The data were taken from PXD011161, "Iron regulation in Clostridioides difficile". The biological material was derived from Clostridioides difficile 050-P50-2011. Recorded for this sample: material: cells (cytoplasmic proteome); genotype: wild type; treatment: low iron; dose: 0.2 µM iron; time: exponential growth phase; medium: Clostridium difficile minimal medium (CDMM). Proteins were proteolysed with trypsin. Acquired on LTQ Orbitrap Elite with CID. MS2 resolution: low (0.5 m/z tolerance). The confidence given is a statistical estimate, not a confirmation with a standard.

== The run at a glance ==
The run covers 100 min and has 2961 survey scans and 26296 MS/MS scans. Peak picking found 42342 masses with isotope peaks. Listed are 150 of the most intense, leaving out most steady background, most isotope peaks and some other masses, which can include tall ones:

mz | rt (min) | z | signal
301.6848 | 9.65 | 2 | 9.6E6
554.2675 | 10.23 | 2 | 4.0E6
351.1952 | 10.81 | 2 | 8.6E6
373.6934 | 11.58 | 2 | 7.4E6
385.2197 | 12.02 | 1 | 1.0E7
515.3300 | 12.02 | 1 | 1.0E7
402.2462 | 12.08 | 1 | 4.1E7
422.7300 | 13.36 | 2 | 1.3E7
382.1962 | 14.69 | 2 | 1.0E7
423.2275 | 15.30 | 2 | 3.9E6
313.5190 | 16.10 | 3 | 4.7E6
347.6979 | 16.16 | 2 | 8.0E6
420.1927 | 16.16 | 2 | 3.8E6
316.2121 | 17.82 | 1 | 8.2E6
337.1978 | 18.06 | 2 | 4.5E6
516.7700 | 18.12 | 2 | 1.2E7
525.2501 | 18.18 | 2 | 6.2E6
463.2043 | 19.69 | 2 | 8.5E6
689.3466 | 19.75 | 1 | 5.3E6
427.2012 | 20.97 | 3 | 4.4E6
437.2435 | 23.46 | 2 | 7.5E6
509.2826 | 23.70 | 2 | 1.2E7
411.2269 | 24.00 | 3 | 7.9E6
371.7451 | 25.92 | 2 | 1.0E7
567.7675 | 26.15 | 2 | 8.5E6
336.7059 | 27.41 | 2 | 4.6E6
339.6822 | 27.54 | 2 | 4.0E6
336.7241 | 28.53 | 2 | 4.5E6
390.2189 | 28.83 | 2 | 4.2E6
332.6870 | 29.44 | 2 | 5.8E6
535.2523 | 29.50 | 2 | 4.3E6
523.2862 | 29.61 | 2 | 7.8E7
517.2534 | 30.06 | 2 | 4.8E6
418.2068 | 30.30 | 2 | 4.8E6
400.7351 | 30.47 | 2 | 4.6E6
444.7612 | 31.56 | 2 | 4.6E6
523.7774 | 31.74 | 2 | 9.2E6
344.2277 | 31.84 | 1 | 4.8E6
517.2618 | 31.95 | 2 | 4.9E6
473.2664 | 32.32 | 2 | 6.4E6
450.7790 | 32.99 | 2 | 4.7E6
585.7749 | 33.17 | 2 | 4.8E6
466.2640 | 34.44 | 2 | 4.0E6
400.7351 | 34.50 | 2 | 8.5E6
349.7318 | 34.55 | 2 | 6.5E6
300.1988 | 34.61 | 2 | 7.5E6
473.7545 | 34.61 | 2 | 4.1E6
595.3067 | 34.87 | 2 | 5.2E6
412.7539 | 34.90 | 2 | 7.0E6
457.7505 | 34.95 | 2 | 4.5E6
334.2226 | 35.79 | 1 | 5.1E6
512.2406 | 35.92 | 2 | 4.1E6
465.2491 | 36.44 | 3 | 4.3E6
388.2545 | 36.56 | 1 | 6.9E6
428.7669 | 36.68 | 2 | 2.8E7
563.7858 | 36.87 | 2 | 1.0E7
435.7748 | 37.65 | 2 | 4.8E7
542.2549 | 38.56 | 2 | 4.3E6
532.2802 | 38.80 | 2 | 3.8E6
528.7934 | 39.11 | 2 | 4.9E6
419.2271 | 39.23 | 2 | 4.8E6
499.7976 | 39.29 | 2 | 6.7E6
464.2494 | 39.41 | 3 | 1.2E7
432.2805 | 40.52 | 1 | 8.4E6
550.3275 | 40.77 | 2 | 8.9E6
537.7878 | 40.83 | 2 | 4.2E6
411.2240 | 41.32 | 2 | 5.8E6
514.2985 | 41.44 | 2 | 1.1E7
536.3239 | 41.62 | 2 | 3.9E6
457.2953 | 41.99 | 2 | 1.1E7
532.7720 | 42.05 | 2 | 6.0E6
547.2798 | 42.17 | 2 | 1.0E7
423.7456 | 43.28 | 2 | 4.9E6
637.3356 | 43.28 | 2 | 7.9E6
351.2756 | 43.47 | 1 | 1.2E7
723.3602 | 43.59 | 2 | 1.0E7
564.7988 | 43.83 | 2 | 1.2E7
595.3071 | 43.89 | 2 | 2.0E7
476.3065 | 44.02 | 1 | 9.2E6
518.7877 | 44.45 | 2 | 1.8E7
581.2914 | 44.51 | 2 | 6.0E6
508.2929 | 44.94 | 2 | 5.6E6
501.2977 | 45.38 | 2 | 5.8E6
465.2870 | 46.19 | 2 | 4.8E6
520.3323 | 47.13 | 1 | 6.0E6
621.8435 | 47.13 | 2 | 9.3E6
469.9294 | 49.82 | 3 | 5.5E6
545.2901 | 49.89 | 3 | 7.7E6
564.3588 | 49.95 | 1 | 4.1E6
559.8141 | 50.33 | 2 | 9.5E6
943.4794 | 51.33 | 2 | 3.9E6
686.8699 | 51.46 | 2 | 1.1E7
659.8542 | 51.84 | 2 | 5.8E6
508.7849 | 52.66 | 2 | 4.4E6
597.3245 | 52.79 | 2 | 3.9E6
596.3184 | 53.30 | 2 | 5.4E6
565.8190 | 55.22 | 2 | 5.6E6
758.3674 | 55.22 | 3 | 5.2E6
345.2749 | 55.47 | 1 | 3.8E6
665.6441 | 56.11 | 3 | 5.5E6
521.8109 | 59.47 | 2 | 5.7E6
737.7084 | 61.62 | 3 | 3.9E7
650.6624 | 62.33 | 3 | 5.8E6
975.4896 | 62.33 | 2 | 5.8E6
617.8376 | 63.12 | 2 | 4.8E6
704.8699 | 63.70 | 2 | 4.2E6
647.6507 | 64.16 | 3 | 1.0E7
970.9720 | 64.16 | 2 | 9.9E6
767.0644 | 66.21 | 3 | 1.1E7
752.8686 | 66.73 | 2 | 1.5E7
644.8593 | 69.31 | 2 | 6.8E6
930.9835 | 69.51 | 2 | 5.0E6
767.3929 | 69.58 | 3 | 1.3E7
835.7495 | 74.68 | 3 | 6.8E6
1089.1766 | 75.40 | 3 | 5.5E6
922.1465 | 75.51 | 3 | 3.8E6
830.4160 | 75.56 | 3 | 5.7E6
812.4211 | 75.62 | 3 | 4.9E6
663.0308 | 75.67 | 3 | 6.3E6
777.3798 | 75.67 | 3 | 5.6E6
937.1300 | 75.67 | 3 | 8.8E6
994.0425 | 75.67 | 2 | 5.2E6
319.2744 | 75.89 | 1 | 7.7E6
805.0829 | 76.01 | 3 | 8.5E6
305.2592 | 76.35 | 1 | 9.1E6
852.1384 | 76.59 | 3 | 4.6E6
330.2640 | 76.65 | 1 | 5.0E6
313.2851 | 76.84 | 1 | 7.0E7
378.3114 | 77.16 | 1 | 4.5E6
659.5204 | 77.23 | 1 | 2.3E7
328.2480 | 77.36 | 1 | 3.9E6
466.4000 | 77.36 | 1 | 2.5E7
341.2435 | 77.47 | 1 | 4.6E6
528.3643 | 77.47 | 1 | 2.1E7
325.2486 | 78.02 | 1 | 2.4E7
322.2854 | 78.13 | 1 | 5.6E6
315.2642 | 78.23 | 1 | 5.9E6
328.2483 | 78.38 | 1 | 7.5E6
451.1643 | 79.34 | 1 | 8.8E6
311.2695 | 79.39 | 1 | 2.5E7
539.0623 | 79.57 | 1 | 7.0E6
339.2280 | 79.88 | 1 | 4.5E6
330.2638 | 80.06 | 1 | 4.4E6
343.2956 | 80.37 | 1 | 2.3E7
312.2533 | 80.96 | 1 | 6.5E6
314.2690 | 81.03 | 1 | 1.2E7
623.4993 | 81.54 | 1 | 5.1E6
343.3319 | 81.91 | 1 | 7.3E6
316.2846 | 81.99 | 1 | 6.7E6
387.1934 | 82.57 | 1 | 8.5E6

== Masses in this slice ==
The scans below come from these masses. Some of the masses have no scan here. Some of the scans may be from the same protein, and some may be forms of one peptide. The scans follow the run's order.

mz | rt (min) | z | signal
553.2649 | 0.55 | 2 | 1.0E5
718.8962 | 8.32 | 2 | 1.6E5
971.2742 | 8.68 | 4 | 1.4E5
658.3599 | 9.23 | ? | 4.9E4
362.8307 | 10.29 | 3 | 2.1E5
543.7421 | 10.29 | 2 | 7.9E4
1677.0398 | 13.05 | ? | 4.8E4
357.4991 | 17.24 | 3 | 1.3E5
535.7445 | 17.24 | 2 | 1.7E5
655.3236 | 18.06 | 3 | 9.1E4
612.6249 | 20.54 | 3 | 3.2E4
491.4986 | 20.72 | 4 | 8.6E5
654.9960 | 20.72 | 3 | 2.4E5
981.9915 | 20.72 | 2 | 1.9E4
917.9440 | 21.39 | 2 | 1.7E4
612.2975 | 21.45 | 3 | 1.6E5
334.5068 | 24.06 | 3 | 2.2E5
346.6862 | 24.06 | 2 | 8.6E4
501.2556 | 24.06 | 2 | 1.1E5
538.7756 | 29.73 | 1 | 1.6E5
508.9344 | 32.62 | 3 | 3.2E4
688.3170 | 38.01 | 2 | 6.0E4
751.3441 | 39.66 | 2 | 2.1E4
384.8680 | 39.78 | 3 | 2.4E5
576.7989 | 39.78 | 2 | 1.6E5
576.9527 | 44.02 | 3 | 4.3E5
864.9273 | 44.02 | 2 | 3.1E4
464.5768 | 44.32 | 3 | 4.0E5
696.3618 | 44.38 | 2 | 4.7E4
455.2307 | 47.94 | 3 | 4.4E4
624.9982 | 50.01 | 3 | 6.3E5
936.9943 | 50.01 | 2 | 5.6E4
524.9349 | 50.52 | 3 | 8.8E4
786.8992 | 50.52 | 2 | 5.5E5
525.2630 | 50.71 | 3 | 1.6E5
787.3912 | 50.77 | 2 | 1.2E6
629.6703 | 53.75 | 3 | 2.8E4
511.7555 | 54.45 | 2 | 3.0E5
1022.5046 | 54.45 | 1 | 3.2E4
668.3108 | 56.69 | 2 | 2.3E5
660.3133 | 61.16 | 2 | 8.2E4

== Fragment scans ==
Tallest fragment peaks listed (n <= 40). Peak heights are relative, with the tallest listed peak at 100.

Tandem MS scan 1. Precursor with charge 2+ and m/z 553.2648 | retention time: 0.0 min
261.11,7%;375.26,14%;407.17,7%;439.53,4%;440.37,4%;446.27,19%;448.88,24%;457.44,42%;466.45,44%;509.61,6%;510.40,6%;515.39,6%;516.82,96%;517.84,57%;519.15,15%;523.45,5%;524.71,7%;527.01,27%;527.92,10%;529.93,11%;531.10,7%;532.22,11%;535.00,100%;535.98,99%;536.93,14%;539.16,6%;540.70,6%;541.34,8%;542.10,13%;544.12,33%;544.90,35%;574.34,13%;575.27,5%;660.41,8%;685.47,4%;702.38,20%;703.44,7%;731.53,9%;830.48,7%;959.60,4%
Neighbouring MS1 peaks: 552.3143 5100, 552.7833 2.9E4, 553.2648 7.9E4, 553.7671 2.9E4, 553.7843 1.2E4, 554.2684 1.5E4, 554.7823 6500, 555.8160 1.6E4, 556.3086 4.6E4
Potential peptides:
1) SSTQQQANNK: 0.99
Source protein: Sporulation protein (CD630_27170, Q183F0)
Fragment matches: 466.45 (y8++); 457.44 (y8-H2O++); 544.12 (prec-H2O++); 702.38 (y6+); 446.27 (y4+); 375.26 (y3+); 574.34 (y5+); 532.22 (b5+); 731.53 (b7+); 660.41 (b6+); 830.48 (y7+); 261.11 (y2+); 515.39 (b5-NH3+); 575.27 (y5+ isotope); 959.60 (b9+); 685.47 (y6-NH3+)

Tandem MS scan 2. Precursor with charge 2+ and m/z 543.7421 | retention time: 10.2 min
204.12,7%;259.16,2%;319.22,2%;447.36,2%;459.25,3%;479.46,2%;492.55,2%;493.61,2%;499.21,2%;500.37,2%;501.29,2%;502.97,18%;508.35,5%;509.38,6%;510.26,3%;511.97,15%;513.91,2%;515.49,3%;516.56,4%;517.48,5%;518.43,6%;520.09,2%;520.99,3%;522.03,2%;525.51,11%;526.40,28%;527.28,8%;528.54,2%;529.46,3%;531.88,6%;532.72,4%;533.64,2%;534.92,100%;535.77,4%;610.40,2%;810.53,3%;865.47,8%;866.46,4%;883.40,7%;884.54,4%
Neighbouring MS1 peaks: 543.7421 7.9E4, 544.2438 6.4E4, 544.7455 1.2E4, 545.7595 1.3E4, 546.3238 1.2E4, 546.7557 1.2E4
Potential peptides:
1) EM[Oxidation]EAYKDGK: 0.99
Source protein: Sporulation protein (CD630_27170, Q183F0)
Fragment matches: 534.92 (prec-H2O++); 865.47 (b7-H2O+); 204.12 (y2+); 883.40 (b7+); 884.54 (b7+ isotope); 810.53 (y7+); 459.25 (b4-H2O+); 610.40 (y5+); 479.46 (y8++); 447.36 (y4+); 319.22 (y3+); 259.16 (b2-H2O+)

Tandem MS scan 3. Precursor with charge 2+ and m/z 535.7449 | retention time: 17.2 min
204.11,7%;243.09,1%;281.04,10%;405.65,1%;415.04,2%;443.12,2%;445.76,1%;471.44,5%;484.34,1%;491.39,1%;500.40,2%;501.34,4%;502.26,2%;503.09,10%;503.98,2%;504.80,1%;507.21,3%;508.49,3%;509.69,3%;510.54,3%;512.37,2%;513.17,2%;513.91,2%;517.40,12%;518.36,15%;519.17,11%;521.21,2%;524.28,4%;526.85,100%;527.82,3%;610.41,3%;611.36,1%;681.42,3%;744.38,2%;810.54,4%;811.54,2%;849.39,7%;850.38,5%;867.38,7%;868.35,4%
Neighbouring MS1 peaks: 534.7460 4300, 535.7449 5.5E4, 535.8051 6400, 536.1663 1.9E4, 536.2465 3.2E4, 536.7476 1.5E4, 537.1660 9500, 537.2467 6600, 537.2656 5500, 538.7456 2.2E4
Relative to scan 2, the neutral mass is about 15.99 Da lighter. The peaks in common include that scan's y2+, y5+ and y7+. Shifted by that mass, divided by the ion's charge: that scan's b7+ to 867.38, y8++ to 471.44.
Potential peptides:
1) EMEAYKDGK: 0.99
Source protein: Sporulation protein (CD630_27170, Q183F0)
Fragment matches: 526.85 (prec-H2O++); 867.38 (b7+); 849.39 (b7-H2O+); 204.11 (y2+); 471.44 (y8++); 810.54 (y7+); 868.35 (b7+ isotope); 610.41 (y5+); 681.42 (y6+); 811.54 (y7+ isotope); 611.36 (y5+ isotope)

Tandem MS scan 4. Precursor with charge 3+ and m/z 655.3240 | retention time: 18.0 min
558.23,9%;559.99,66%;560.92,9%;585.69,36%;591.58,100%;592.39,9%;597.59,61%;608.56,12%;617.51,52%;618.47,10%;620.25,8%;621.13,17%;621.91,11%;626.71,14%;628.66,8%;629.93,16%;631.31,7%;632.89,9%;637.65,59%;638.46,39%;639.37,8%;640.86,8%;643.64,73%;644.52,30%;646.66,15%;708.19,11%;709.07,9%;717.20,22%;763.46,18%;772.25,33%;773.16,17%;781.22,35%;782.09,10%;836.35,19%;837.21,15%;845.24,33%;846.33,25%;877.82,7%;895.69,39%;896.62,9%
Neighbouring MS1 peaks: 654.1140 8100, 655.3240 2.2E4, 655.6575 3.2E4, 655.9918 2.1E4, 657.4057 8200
Potential peptides:
1) SSTQQQAN[Deamidated]NKLTEEEKK: 0.40
Source protein: Sporulation protein (CD630_27170, Q183F0), if the peptide is right
Fragment matches: 559.99 (y9++); 597.59 (y15+++); 617.51 (y10++); 895.69 (y15++); 781.22 (y13++ or b14++); 845.24 (y14++ or b15++); 717.20 (y12++); 763.46 (y6+)

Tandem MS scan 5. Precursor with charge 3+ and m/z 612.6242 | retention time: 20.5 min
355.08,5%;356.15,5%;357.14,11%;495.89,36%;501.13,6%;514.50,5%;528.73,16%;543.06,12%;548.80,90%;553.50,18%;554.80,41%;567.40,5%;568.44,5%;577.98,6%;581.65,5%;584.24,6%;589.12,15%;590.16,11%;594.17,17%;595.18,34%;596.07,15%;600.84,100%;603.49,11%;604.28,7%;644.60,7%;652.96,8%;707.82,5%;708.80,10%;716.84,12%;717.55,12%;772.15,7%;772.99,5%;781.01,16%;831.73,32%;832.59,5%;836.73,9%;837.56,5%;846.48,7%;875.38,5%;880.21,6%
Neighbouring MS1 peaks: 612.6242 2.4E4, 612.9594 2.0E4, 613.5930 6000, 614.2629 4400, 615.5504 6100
Potential peptides:
1) SSTQQQAN[Deamidated]NKLTEEEK: 0.75
2) SSTQQQANN[Deamidated]KLTEEEK: 0.20
Source protein: Sporulation protein (CD630_27170, Q183F0)
Fragment matches (top candidate): 554.80 (y14+++); 495.89 (y8++); 831.73 (y14++); 553.50 (y9++); 781.01 (b14++ or y13++); 589.12 (y10++); 652.96 (y11++); 846.48 (b8+)

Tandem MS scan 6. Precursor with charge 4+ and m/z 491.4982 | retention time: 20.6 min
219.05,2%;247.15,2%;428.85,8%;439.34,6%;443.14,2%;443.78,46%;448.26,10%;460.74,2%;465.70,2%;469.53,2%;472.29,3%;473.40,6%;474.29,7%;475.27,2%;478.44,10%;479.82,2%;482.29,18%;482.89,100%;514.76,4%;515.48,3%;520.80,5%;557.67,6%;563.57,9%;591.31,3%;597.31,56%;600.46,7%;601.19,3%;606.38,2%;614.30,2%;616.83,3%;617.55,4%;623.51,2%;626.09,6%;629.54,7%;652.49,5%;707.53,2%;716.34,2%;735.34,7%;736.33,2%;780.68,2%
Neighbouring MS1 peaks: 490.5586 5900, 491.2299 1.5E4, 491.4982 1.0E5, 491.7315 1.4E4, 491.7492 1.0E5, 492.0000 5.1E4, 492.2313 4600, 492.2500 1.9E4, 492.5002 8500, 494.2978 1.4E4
Potential peptides:
1) SSTQQQANNKLTEEEKK: 0.99
Source protein: Sporulation protein (CD630_27170, Q183F0)
Fragment matches: 597.31 (y15+++); 563.57 (y14+++); 652.49 (y11++); 616.83 (y10++)

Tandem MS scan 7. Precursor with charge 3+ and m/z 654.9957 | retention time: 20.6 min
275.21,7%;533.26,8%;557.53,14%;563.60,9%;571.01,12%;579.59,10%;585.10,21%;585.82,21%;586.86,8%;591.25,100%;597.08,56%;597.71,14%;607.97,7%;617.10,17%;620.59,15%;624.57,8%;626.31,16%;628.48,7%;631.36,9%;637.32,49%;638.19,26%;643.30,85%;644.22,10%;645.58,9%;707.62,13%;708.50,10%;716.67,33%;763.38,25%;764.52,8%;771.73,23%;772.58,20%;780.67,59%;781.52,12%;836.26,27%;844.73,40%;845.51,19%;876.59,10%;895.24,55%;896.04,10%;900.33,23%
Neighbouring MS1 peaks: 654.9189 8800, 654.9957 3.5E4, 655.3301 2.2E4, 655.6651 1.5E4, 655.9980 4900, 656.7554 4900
The same neutral mass as scan 6, at another charge and at about the same time. Shared peaks include scan 6's y10++, y14+++ and y15+++.
Potential peptides:
1) SSTQQQANNKLTEEEKK: 0.99
Source protein: Sporulation protein (CD630_27170, Q183F0)
Fragment matches: 780.67 (y13++ or b14++); 597.08 (y15+++); 895.24 (y15++); 844.73 (y14++ or b15++); 716.67 (y12++); 763.38 (y6+); 617.10 (y10++); 626.31 (y16+++); 876.59 (y7+); 563.60 (y14+++); 764.52 (y6+ isotope); 533.26 (y4+); 275.21 (y2+); 607.97 (y10-H2O++)

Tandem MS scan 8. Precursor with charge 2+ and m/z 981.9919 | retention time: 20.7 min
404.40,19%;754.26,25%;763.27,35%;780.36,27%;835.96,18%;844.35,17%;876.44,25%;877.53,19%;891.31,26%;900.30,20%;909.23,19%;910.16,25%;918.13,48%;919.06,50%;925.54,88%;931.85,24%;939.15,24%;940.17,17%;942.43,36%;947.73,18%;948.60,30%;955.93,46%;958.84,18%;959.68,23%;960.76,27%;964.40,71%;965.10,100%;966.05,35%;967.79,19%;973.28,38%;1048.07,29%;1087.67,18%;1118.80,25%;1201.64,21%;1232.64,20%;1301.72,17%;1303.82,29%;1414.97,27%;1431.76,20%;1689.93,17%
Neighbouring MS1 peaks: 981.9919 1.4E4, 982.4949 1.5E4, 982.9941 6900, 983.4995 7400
Relative to scan 1, the neutral mass is about 857.45 Da heavier. Recurring here: scan 1's b9+. Moved by the same mass: scan 1's y2+ to 1118.80 (y9+ here), y3+ to 1232.64 (y10+ here), y4+ to 1303.82 (y11+ here), y5+ to 1431.76 (y12+ here).
Potential peptides:
1) SSTQQQANNKLTEEEKK: 0.99
Source protein: Sporulation protein (CD630_27170, Q183F0)
Fragment matches: 973.28 (prec-H2O++); 942.43 (b9-NH3+); 763.27 (y6+); 1303.82 (y11+); 780.36 (y13++ or b14++); 1414.97 (y12-NH3+); 876.44 (y7+); 1118.80 (y9+); 959.68 (b9+); 1431.76 (y12+); 1232.64 (y10+); 909.23 (b16++); 404.40 (y3+ or b4+); 1087.67 (b10+); 1301.72 (b12+)

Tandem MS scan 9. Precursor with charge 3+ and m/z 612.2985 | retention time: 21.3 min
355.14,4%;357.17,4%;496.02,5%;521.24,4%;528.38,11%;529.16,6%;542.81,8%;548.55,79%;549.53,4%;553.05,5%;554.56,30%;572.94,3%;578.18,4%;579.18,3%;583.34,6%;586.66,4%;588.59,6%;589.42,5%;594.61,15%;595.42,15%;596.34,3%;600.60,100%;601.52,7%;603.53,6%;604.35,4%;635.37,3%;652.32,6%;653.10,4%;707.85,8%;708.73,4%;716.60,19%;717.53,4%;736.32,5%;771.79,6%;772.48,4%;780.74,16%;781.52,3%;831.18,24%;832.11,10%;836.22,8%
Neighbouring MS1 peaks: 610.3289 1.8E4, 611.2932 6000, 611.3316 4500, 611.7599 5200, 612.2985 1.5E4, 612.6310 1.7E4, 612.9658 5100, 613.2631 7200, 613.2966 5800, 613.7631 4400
Against scan 7, this peptide measures about 128.09 Da lighter. Shifted by that mass, divided by the ion's charge: scan 7's y6+ to 635.37 (y5+ here), y12++ to 652.32 (y11++ here), y15++ to 831.18 (y14++ here), y15+++ to 554.56 (y14+++ here).
Potential peptides:
1) SSTQQQANNKLTEEEK: 0.99
Source protein: Sporulation protein (CD630_27170, Q183F0)
Fragment matches: 600.60 (b11++); 554.56 (y14+++); 831.18 (y14++); 716.60 (y12++); 780.74 (y13++ or b14++); 652.32 (y11++); 635.37 (y5+)

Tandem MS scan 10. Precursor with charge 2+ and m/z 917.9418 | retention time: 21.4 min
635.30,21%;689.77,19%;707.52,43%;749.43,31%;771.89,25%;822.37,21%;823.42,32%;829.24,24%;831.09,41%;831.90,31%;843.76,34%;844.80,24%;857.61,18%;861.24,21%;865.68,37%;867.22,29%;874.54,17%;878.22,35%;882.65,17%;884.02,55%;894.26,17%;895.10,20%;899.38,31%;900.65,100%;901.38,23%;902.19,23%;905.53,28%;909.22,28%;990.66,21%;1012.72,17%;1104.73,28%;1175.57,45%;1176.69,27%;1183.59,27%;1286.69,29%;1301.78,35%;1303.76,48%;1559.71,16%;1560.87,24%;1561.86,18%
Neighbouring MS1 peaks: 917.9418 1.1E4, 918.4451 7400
Against scan 8, this peptide measures about 128.10 Da lighter. Shared peaks include scan 8's b12+. Moved by the same mass: scan 8's y6+ to 635.30 (y5+ here), y9+ to 990.66 (y8+ here), y10+ to 1104.73 (y9+ here), y11+ to 1175.57 (y10+ here), y12+ to 1303.76 (y11+ here).
Potential peptides:
1) SSTQQQANNKLTEEEK: 0.99
Source protein: Sporulation protein (CD630_27170, Q183F0)
Fragment matches: 1303.76 (y11+); 1175.57 (y10+); 831.09 (y14++); 1301.78 (b12+); 1286.69 (y11-NH3+); 1104.73 (y9+); 909.22 (prec-H2O++); 1183.59 (b11-NH3+); 1176.69 (y10+ isotope); 635.30 (y5+); 990.66 (y8+); 874.54 (y15++); 1559.71 (b14+ or y13+)

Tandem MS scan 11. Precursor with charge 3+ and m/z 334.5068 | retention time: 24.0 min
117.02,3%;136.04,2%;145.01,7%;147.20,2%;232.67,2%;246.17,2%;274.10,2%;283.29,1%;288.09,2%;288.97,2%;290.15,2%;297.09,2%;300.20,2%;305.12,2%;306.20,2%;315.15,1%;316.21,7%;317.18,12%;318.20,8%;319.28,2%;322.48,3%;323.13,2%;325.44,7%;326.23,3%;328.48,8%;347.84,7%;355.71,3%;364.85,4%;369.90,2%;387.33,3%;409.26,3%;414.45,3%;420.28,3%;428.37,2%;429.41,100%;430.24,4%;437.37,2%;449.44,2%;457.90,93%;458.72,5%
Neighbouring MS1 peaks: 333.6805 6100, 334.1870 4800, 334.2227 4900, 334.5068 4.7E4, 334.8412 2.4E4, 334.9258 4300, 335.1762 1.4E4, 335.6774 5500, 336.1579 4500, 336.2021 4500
Potential peptides:
1) SGYREYVK: 0.99
Source protein: Sporulation protein (CD630_27170, Q183F0)
Fragment matches: 429.41 (y6++); 457.90 (y7++); 347.84 (y5++); 145.01 (b2+); 409.26 (y3+); 117.02 (a2+); 297.09 (b5++); 246.17 (y2+)

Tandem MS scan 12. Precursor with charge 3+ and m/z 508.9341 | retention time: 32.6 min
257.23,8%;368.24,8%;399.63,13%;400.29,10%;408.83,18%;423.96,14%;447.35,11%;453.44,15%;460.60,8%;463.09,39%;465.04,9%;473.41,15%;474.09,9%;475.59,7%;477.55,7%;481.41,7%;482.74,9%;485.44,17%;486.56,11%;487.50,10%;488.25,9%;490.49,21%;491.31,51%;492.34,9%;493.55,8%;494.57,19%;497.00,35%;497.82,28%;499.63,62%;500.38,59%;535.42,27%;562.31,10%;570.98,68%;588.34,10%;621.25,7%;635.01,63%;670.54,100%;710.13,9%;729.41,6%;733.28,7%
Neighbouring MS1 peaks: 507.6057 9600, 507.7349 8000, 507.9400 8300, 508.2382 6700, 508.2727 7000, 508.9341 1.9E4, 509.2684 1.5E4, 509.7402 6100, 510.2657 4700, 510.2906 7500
Potential peptides:
1) ANAQARPVEDALNR: 0.99
Source protein: ATP-dependent DNA helicase PcrA (pcrA, A0A031WC04)
Fragment matches: 670.54 (y12++); 570.98 (y10++); 635.01 (y11++); 535.42 (y9++); 408.83 (y7++); 485.44 (y13+++); 473.41 (y4+); 447.35 (y12+++); 588.34 (y5+); 368.24 (b4-NH3+); 257.23 (b3+)

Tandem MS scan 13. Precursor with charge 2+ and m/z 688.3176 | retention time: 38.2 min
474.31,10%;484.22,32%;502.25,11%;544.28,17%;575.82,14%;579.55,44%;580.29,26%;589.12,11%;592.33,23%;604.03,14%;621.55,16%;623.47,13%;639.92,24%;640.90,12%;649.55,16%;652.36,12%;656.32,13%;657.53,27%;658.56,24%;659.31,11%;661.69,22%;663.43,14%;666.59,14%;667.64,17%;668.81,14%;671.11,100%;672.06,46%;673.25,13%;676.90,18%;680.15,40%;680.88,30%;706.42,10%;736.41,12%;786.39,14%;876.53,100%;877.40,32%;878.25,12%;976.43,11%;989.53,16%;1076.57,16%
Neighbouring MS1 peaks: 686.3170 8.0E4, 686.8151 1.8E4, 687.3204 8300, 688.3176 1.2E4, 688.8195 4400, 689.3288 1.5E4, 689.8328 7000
Potential peptides: no peptide assigned

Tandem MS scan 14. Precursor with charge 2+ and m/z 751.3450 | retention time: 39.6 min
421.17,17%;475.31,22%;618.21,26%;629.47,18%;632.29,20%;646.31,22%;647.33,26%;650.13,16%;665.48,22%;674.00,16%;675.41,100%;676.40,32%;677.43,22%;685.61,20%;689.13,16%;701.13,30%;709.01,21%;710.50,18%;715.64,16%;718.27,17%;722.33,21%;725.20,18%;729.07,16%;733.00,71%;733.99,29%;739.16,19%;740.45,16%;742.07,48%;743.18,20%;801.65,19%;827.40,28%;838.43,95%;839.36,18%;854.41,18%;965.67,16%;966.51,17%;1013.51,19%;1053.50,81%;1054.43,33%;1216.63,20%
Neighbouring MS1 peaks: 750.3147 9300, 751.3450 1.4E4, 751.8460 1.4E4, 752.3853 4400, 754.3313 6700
Potential peptides:
1) IGDYSQYGE[Methyl]AQEK: 0.60
2) IGDYSQYGEAQE[Methyl]K: 0.30
Source protein: Sporulation protein (CD630_27170, Q183F0)
Fragment matches (top candidate): 675.41 (y6+); 838.43 (y7+); 1053.50 (y9+); 742.07 (prec-H2O++); 1054.43 (y9+ isotope); 676.40 (y6+ isotope); 827.40 (b7+); 618.21 (y5+); 647.33 (b6-NH3+); 646.31 (b6-H2O+); 475.31 (y4+); 1216.63 (y10+); 839.36 (y7+ isotope); 966.51 (y8+); 421.17 (a4+)

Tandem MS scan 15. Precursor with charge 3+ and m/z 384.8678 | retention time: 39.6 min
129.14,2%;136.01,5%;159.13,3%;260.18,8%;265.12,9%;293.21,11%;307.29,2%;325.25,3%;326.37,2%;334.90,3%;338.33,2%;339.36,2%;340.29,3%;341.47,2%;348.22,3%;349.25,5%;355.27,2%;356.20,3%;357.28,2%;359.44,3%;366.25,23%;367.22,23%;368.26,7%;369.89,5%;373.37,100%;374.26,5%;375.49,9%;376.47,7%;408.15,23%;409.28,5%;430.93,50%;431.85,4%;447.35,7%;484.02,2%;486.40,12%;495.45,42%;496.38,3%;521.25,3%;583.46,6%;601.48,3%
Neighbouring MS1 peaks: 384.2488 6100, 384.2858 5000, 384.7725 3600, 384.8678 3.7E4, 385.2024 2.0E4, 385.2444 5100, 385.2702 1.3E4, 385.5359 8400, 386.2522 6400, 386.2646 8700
Potential peptides:
1) YEDLRSELK: 0.99
Source protein: Sporulation protein (CD630_27170, Q183F0)
Fragment matches: 373.37 (y6++); 430.93 (y7++); 495.45 (y8++); 408.15 (b3+); 486.40 (y8-H2O++); 293.21 (b2+); 265.12 (a2+); 260.18 (y2+); 447.35 (b7++); 409.28 (b3+ isotope); 521.25 (b4+); 339.36 (b5++); 129.14 (y1-H2O+)

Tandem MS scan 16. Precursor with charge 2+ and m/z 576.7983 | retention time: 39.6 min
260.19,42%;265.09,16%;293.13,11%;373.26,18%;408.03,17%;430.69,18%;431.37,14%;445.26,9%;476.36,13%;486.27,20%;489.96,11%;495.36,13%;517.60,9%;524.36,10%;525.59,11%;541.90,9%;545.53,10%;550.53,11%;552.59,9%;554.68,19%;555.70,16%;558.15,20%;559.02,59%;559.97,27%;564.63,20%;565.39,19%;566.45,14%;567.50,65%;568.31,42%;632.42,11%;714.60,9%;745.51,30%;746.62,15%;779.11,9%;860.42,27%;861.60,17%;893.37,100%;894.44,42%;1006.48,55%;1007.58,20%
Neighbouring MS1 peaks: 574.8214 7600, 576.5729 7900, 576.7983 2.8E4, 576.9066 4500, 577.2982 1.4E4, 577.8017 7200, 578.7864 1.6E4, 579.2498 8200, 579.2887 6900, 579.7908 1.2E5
Same neutral mass as scan 15, at another charge and at about the same time. The peaks in common include that scan's b2+, b3+, y2+, y6++, y7++ and y8++.
Potential peptides:
1) YEDLRSELK: 0.99
Source protein: Sporulation protein (CD630_27170, Q183F0)
Fragment matches: 893.37 (b7+); 567.50 (prec-H2O++); 1006.48 (b8+); 894.44 (b7+ isotope); 260.19 (y2+); 745.51 (y6+); 860.42 (y7+); 1007.58 (b8+ isotope); 373.26 (y6++); 430.69 (y7++); 861.60 (y7+ isotope); 408.03 (b3+); 265.09 (a2+); 746.62 (y6+ isotope); 495.36 (y8++); 476.36 (y4+); 293.13 (b2+); 632.42 (y5+)

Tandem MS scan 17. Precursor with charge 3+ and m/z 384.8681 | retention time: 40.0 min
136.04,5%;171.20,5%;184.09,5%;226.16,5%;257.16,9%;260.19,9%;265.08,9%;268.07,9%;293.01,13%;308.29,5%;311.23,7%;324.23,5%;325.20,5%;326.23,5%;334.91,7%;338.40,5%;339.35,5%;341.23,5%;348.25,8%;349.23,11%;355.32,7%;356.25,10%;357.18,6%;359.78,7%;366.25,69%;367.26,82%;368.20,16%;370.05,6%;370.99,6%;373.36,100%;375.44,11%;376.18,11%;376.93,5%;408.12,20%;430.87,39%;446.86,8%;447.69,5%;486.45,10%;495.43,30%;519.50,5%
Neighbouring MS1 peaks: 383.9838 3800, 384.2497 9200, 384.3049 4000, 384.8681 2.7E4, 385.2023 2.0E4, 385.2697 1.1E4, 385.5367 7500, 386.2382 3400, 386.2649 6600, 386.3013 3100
Same neutral mass as scan 16, at another charge and at about the same time. The peaks in common include that scan's b2+, b3+, y2+, y6++, y7++ and y8++.
Potential peptides:
1) YEDLRSELK: 0.99
Source protein: Sporulation protein (CD630_27170, Q183F0)
Fragment matches: 373.36 (y6++); 430.87 (y7++); 495.43 (y8++); 408.12 (b3+); 293.01 (b2+); 486.45 (y8-H2O++); 260.19 (y2+); 265.08 (a2+)

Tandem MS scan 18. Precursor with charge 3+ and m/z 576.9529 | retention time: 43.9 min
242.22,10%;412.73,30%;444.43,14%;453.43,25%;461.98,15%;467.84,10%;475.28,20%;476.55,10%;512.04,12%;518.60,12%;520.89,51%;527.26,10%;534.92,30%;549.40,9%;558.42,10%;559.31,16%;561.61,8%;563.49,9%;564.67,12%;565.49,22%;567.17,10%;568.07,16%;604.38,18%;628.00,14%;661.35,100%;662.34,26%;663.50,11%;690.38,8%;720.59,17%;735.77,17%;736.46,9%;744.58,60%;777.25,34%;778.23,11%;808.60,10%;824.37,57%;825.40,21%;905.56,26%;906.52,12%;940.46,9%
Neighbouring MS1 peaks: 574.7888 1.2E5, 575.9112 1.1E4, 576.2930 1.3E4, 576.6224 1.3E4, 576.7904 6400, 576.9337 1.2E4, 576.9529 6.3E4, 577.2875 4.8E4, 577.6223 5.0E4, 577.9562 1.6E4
Potential peptides:
1) IKIGDYSQYGEAQEK: 0.99
Source protein: Sporulation protein (CD630_27170, Q183F0)
Fragment matches: 661.35 (y6+); 744.58 (y13++); 824.37 (y7+); 777.25 (b7+); 412.73 (y7++); 534.92 (b9++); 905.56 (b8+); 662.34 (y6+ isotope); 453.43 (b8++); 825.40 (y7+ isotope); 475.28 (y4+); 604.38 (y5+); 628.00 (b11++); 444.43 (b8-H2O++); 906.52 (b8+ isotope); 778.23 (b7+ isotope); 527.26 (b5+); 242.22 (b2+); 808.60 (y14++); 563.49 (b10++); 690.38 (b6+)

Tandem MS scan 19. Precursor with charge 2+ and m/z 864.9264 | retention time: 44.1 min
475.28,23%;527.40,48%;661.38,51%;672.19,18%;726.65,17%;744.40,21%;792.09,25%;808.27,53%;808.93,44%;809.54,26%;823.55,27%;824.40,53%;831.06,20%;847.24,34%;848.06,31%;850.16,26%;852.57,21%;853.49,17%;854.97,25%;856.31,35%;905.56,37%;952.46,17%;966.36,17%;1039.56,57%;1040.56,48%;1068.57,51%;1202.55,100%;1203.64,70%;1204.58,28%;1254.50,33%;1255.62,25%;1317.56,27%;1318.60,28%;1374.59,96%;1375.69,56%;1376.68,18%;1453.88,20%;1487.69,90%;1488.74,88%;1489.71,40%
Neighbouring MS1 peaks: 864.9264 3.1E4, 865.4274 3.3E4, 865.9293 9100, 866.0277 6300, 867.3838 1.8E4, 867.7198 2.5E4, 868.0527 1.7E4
Same neutral mass as scan 18, at another charge and at about the same time. The peaks in common include scan 18's b5+, b8+, y4+, y6+, y7+, y13++ and y14++.
Potential peptides:
1) IKIGDYSQYGEAQEK: 0.99
Source protein: Sporulation protein (CD630_27170, Q183F0)
Fragment matches: 1202.55 (y10+); 1374.59 (y12+); 1487.69 (y13+); 1488.74 (y13+ isotope); 1203.64 (y10+ isotope); 1039.56 (y9+); 1375.69 (y12+ isotope); 824.40 (y7+); 808.27 (y14++); 661.38 (y6+); 1068.57 (b9+); 527.40 (b5+); 905.56 (b8+); 856.31 (prec-H2O++); 1254.50 (b11+); 1318.60 (y11+ isotope); 1317.56 (y11+); 1255.62 (b11+ isotope); 792.09 (b14++); 475.28 (y4+); 744.40 (y13++); 952.46 (y8+)

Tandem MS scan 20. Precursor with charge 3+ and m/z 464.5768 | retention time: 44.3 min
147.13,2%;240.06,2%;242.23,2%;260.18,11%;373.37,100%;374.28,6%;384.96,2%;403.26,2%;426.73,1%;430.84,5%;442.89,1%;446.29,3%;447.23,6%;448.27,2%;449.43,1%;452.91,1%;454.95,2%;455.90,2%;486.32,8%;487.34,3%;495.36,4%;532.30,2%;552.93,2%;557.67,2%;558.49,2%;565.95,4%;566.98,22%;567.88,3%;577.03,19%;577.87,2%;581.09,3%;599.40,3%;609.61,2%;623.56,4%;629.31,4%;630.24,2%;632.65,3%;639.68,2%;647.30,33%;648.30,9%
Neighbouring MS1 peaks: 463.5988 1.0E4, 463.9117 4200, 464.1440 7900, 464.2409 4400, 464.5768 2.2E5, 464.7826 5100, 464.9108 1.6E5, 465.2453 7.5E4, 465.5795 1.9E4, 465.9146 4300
Compared with scan 17, the neutral mass is about 239.13 Da heavier. The peaks in common include scan 17's y2+, y6++, y7++ and y8++. Shifted by that mass: that scan's b3+ to 647.30 (b5+ here).
Potential peptides:
1) [Gln->pyro-Glu]-QKYEDLRSELK: 0.99
Source protein: Sporulation protein (CD630_27170, Q183F0)
Fragment matches: 373.37 (y6++); 647.30 (b5+); 566.98 (b9++); 577.03 (y9++); 260.18 (y2+); 648.30 (b5+ isotope); 430.84 (y7++); 623.56 (b10++); 629.31 (b5-H2O+); 495.36 (y8++); 240.06 (b2+); 630.24 (b5-H2O+ isotope)

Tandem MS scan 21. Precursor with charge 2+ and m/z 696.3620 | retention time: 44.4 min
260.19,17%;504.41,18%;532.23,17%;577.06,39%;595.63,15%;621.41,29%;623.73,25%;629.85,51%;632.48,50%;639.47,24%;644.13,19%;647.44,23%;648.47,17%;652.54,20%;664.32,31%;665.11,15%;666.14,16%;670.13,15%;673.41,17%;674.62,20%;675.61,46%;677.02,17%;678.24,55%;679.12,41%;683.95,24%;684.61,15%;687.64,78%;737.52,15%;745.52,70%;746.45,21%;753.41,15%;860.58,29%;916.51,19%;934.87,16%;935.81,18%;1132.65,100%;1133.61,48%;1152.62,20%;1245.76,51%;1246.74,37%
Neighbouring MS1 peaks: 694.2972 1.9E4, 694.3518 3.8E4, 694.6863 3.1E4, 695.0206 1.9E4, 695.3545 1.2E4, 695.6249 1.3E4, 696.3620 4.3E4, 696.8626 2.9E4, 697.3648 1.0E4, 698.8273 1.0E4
The same neutral mass as scan 20, in a different charge state and at about the same time. Recurring here: scan 20's b5+, y2+ and y9++.
Potential peptides:
1) [Gln->pyro-Glu]-QKYEDLRSELK: 0.99
Source protein: Sporulation protein (CD630_27170, Q183F0)
Fragment matches: 1132.65 (b9+); 687.64 (prec-H2O++); 745.52 (y6+); 1245.76 (b10+); 632.48 (y5+); 1133.61 (b9+ isotope); 577.06 (y9++); 1246.74 (b10+ isotope); 860.58 (y7+); 647.44 (b5+); 746.45 (y6+ isotope); 1152.62 (y9+); 916.51 (b7+); 504.41 (a4+); 260.19 (y2+); 532.23 (b4+)

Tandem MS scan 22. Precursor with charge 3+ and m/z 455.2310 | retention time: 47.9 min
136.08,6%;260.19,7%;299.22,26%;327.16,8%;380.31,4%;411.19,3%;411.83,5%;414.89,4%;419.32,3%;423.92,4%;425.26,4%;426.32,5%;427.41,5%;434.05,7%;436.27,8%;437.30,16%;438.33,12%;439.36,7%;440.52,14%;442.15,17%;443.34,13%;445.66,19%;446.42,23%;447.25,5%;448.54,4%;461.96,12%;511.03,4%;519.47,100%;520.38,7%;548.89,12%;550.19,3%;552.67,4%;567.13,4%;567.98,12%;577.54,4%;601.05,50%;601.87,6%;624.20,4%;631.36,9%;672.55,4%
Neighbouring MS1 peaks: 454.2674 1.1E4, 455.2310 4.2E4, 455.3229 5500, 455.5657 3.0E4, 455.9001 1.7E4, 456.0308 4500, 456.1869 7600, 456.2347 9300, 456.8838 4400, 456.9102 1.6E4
Potential peptides:
1) YYDYKLEELK: 0.99
Source protein: Sporulation protein (CD630_27170, Q183F0)
Fragment matches: 519.47 (y8++); 601.05 (y9++); 299.22 (a2+); 442.15 (b3+); 461.96 (y7++); 631.36 (y5+); 327.16 (b2+); 260.19 (y2+); 380.31 (y6++)

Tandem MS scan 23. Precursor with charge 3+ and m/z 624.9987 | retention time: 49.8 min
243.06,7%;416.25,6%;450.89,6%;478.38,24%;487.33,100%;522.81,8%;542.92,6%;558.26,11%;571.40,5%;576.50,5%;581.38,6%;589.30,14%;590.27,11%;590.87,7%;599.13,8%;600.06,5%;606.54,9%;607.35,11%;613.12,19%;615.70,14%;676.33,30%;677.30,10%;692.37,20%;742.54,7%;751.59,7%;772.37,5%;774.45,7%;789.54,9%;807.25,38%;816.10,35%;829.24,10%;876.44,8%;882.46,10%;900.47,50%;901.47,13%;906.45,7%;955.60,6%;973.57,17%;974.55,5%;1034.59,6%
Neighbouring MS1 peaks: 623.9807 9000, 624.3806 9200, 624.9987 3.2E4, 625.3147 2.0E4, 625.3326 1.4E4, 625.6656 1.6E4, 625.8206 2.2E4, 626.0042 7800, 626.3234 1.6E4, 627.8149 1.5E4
Potential peptides:
1) LEELKESAPSLSAEELK: 0.99
Source protein: Sporulation protein (CD630_27170, Q183F0)
Fragment matches: 487.33 (y9++); 900.47 (b8+); 807.25 (b15++); 816.10 (y15++); 676.33 (y6+); 478.38 (y9-H2O++); 613.12 (b5+); 973.57 (y9+); 589.30 (y5+); 901.47 (b8+ isotope); 829.24 (b7+); 677.30 (y6+ isotope); 882.46 (b8-H2O+); 789.54 (y7+); 876.44 (y8+); 599.13 (b11++); 522.81 (y10++); 751.59 (y14++); 542.92 (b10++); 450.89 (b8++); 571.40 (y5-H2O+); 974.55 (y9+ isotope); 772.37 (y7-NH3+)

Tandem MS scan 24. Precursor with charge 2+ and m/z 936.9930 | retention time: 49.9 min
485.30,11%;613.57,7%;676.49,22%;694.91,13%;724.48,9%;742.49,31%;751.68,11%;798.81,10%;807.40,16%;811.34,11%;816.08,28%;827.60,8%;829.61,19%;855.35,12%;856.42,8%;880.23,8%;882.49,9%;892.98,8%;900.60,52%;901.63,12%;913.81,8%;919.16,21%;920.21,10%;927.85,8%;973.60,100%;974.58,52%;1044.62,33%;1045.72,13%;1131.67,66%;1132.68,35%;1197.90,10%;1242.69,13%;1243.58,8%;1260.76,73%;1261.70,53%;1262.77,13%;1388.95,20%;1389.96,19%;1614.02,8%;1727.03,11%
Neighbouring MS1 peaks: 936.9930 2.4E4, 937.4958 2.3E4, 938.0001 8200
Same neutral mass as scan 23, in a different charge state and at about the same time. Shared peaks include scan 23's b5+, b7+, b8+, y6+, y9+, y14++ and y15++.
Potential peptides:
1) LEELKESAPSLSAEELK: 0.99
Source protein: Sporulation protein (CD630_27170, Q183F0)
Fragment matches: 973.60 (y9+); 1260.76 (y12+); 1131.67 (y11+); 1261.70 (y12+ isotope); 900.60 (b8+); 974.58 (y9+ isotope); 1132.68 (y11+ isotope); 1044.62 (y10+); 742.49 (b6+); 816.08 (y15++); 676.49 (y6+); 1388.95 (y13+); 1389.96 (y13+ isotope); 829.61 (b7+); 1242.69 (y12-H2O+); 694.91 (y13++); 1045.72 (y10+ isotope); 901.63 (b8+ isotope); 485.30 (b4+); 1727.03 (b16+); 751.68 (y14++); 1197.90 (b11+); 724.48 (b6-H2O+); 882.49 (b8-H2O+); 1614.02 (b15+ or y15-NH3+); 1243.58 (y12-H2O+ isotope); 613.57 (b5+)

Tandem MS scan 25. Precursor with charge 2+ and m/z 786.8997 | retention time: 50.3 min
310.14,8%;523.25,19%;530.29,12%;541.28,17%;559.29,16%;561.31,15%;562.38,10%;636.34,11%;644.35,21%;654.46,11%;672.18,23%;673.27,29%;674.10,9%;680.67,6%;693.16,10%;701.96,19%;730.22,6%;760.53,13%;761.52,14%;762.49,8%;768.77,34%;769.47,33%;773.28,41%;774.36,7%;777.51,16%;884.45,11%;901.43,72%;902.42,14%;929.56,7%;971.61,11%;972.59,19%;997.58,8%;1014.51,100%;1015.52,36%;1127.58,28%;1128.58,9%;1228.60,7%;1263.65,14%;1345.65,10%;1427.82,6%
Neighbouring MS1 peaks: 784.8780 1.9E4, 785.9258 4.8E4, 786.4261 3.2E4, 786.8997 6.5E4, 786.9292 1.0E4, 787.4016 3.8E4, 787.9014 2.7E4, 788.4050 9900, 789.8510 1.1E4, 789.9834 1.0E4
Potential peptides:
1) GISSTIIQENGYYK: 0.99
Source protein: Sporulation protein (CD630_27170, Q183F0)
Fragment matches: 1014.51 (y8+); 901.43 (y7+); 773.28 (y6+); 1015.52 (y8+ isotope); 1127.58 (y9+); 644.35 (y5+); 701.96 (y12++); 541.28 (b6-H2O+); 559.29 (b6+); 1263.65 (b12+); 902.42 (y7+ isotope); 530.29 (y4+); 654.46 (b7-H2O+); 884.45 (y7-NH3+); 1128.58 (y9+ isotope); 310.14 (y2+); 997.58 (y8-NH3+); 929.56 (b9+); 774.36 (y6+ isotope); 1228.60 (y10+)

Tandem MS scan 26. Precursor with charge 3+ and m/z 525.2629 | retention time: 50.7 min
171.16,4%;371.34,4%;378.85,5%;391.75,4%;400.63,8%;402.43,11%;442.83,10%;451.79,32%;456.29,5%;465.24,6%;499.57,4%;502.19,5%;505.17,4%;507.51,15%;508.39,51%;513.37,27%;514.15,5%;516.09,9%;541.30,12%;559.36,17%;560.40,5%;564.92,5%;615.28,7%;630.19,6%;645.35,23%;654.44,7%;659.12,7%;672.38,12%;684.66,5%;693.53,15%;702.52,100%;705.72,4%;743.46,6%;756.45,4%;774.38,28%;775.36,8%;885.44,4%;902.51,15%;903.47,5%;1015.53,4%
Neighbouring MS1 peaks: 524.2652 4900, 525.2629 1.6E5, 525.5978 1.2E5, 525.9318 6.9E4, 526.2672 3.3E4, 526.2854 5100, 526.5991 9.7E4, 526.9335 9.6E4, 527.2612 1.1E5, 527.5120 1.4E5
Potential peptides:
1) GISSTIIQEN[Deamidated]GYYK: 0.90
Source protein: Sporulation protein (CD630_27170, Q183F0)
Fragment matches: 702.52 (y12++); 508.39 (y8++); 451.79 (y7++); 774.38 (y6+); 513.37 (y4-NH3+); 645.35 (y5+); 559.36 (b6+); 693.53 (y12-H2O++); 902.51 (y7+); 541.30 (b6-H2O+); 672.38 (b7+); 442.83 (y7-H2O++); 775.36 (y6+ isotope); 400.63 (b8++); 615.28 (y10++); 654.44 (b7-H2O+); 659.12 (y11++); 465.24 (b9++); 903.47 (y7+ isotope); 560.40 (b6+ isotope); 564.92 (y9++); 1015.53 (y8+); 885.44 (y7-NH3+); 756.45 (y6-H2O+); 171.16 (b2+); 391.75 (b8-H2O++)

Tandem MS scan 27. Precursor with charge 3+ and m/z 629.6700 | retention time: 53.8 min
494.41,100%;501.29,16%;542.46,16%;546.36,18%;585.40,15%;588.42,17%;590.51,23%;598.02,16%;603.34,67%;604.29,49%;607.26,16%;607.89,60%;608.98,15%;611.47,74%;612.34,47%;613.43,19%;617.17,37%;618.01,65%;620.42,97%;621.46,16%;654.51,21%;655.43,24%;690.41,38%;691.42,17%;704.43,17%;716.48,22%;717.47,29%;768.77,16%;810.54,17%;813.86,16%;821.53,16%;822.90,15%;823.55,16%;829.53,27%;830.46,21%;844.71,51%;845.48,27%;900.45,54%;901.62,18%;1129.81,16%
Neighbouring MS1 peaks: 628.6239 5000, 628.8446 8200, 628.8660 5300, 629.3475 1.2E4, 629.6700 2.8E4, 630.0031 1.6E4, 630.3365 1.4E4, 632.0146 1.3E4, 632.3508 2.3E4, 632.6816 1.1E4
Potential peptides:
1) LEELKESAPSLSAE[Methyl]ELK: 0.20
2) LEELKESAPSLSAEE[Methyl]LK: 0.20
Source protein: Sporulation protein (CD630_27170, Q183F0), if the peptide is right
Fragment matches (top candidate): 494.41 (y9++); 603.34 (y5+); 900.45 (b8+); 690.41 (y6+); 829.53 (b7+); 590.51 (b11-H2O++); 901.62 (b8+ isotope); 691.42 (y6+ isotope); 585.40 (y5-H2O+ or a5+); 822.90 (y15++)

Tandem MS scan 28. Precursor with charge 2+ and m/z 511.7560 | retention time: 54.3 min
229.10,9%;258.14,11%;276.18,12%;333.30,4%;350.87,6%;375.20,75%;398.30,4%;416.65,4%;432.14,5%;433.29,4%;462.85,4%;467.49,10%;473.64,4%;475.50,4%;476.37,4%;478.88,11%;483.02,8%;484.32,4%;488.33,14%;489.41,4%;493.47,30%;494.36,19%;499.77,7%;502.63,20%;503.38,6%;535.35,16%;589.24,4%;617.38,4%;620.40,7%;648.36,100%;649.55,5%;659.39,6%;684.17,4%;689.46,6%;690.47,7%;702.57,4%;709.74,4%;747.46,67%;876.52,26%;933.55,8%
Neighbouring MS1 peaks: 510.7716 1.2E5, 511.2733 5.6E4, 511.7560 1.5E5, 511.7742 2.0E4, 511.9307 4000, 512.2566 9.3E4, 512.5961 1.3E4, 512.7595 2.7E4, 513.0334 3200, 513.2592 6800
Potential peptides:
1) LYEEIVEGA: 0.99
Source protein: Sporulation protein (CD630_27170, Q183F0)
Fragment matches: 648.36 (b5+); 375.20 (y4+); 747.46 (b6+); 876.52 (b7+); 502.63 (prec-H2O++); 535.35 (b4+); 488.33 (y5+); 276.18 (y3+); 258.14 (y3-H2O+); 933.55 (b8+); 620.40 (a5+); 649.55 (b5+ isotope); 489.41 (y5+ isotope); 617.38 (y6+)

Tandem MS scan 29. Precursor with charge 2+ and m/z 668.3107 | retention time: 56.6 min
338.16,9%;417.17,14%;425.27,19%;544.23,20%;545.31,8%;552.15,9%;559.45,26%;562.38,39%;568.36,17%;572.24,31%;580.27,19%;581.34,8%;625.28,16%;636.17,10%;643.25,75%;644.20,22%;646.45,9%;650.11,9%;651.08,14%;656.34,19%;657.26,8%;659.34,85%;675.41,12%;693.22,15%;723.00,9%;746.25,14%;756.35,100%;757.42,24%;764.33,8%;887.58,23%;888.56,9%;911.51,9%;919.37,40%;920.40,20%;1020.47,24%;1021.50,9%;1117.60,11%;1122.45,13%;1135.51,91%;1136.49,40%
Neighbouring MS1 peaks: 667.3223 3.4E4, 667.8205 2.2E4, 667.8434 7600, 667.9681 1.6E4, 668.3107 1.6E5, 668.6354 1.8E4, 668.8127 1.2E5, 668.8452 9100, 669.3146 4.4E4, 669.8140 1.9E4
Potential peptides:
1) SIDTYIAM[Oxidation]YDK: 0.99
Source protein: Sporulation protein (CD630_27170, Q183F0)
Fragment matches: 756.35 (y6+); 1135.51 (y9+); 659.34 (prec-H2O++); 643.25 (y5+); 919.37 (y7+); 1136.49 (y9+ isotope); 572.24 (y4+); 1020.47 (y8+); 757.42 (y6+ isotope); 644.20 (y5+ isotope); 920.40 (y7+ isotope); 425.27 (y3+); 580.27 (b5+); 568.36 (y9++); 625.28 (y5-H2O+ or y10++); 693.22 (b6+); 417.17 (b4+); 675.41 (b6-H2O+); 911.51 (b8+); 1021.50 (y8+ isotope); 764.33 (b7+); 581.34 (b5+ isotope)

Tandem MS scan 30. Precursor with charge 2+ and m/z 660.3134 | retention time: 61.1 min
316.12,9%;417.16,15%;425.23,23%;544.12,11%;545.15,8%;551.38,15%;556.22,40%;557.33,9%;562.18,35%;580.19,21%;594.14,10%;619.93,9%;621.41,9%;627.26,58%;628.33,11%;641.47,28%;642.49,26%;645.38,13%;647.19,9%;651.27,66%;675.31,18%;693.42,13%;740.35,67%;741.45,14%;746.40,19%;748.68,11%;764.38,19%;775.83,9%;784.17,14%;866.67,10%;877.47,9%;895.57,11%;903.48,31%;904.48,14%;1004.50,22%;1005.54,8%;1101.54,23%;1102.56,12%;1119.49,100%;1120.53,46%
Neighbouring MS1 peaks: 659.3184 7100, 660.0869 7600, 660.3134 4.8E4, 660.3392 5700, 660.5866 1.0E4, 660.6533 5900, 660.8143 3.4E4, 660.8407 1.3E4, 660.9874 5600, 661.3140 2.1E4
Against scan 29, the neutral mass is about 15.99 Da lighter. Recurring here: scan 29's b4+, b5+, b6+, b7+ and y3+. Shifted by that mass: scan 29's y4+ to 556.22, y5+ to 627.26, y6+ to 740.35, y7+ to 903.48, y8+ to 1004.50.
Potential peptides:
1) SIDTYIAMYDK: 0.99
Source protein: Sporulation protein (CD630_27170, Q183F0)
Fragment matches: 1119.49 (y9+); 740.35 (y6+); 651.27 (prec-H2O++); 627.26 (y5+); 1120.53 (y9+ isotope); 556.22 (y4+); 562.18 (b5-H2O+); 903.48 (y7+); 425.23 (y3+); 1004.50 (y8+); 580.19 (b5+); 746.40 (b7-H2O+); 764.38 (b7+); 675.31 (b6-H2O+); 417.16 (b4+); 904.48 (y7+ isotope); 741.45 (y6+ isotope); 693.42 (b6+); 628.33 (y5+ isotope); 557.33 (y4+ isotope); 877.47 (b8-H2O+); 316.12 (b3+); 1005.54 (y8+ isotope)

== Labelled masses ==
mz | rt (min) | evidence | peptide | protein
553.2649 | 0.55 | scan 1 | SSTQQQANNK | Sporulation protein (Q183F0)
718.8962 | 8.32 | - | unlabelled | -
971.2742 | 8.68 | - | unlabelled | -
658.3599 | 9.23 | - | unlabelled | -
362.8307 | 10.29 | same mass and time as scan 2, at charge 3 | EM[Oxidation]EAYKDGK | Sporulation protein (Q183F0)
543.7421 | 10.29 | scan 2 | EM[Oxidation]EAYKDGK | Sporulation protein (Q183F0)
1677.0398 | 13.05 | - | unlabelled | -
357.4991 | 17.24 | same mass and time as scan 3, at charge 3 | EMEAYKDGK | Sporulation protein (Q183F0)
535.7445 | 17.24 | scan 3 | EMEAYKDGK | Sporulation protein (Q183F0)
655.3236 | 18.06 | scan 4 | SSTQQQAN[Deamidated]NKLTEEEKK (only a guess) | Sporulation protein (Q183F0), if the peptide is right
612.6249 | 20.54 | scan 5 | SSTQQQAN[Deamidated]NKLTEEEK (site uncertain) | Sporulation protein (Q183F0)
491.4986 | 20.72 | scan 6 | SSTQQQANNKLTEEEKK | Sporulation protein (Q183F0)
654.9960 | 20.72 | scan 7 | SSTQQQANNKLTEEEKK | Sporulation protein (Q183F0)
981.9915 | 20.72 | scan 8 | SSTQQQANNKLTEEEKK | Sporulation protein (Q183F0)
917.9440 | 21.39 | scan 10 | SSTQQQANNKLTEEEK | Sporulation protein (Q183F0)
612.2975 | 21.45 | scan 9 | SSTQQQANNKLTEEEK | Sporulation protein (Q183F0)
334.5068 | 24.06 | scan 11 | SGYREYVK | Sporulation protein (Q183F0)
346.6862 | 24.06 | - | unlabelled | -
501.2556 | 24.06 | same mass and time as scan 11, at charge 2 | SGYREYVK | Sporulation protein (Q183F0)
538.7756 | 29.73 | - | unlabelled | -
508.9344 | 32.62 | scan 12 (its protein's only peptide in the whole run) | ANAQARPVEDALNR | pcrA (rests on one peptide)
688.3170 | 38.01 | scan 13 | unlabelled | -
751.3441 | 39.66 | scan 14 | IGDYSQYGE[Methyl]AQEK (site uncertain) | Sporulation protein (Q183F0)
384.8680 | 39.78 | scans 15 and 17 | YEDLRSELK | Sporulation protein (Q183F0)
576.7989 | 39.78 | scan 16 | YEDLRSELK | Sporulation protein (Q183F0)
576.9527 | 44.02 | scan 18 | IKIGDYSQYGEAQEK | Sporulation protein (Q183F0)
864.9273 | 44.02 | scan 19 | IKIGDYSQYGEAQEK | Sporulation protein (Q183F0)
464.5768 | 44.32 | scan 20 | [Gln->pyro-Glu]-QKYEDLRSELK | Sporulation protein (Q183F0)
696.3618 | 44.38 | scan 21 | [Gln->pyro-Glu]-QKYEDLRSELK | Sporulation protein (Q183F0)
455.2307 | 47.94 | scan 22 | YYDYKLEELK | Sporulation protein (Q183F0)
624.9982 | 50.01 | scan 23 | LEELKESAPSLSAEELK | Sporulation protein (Q183F0)
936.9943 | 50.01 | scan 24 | LEELKESAPSLSAEELK | Sporulation protein (Q183F0)
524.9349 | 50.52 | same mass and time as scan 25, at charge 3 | GISSTIIQENGYYK | Sporulation protein (Q183F0)
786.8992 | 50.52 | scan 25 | GISSTIIQENGYYK | Sporulation protein (Q183F0)
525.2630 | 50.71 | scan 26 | GISSTIIQEN[Deamidated]GYYK | Sporulation protein (Q183F0)
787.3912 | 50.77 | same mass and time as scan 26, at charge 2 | GISSTIIQEN[Deamidated]GYYK | Sporulation protein (Q183F0)
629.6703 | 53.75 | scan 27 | LEELKESAPSLSAE[Methyl]ELK (only a guess) | Sporulation protein (Q183F0), if the peptide is right
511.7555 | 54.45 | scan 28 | LYEEIVEGA | Sporulation protein (Q183F0)
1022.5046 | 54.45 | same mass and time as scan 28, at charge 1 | LYEEIVEGA | Sporulation protein (Q183F0)
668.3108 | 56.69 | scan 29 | SIDTYIAM[Oxidation]YDK | Sporulation protein (Q183F0)
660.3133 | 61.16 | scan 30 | SIDTYIAMYDK | Sporulation protein (Q183F0)

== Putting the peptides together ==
- Scans 1, 2, 3, 5, 6, 7, 8, 9, 10, 11, 14, 15, 16, 17, 18, 19, 20, 21, 22, 23, 24, 25, 26, 28, 29 and 30: 14 peptides of Sporulation protein (CD630_27170, Q183F0). These scans cover residues 661-677, 709-717, 745-773, 781-824, 827-834 and 839-847 of its 847 residues. Scans 4 and 27 may belong here too.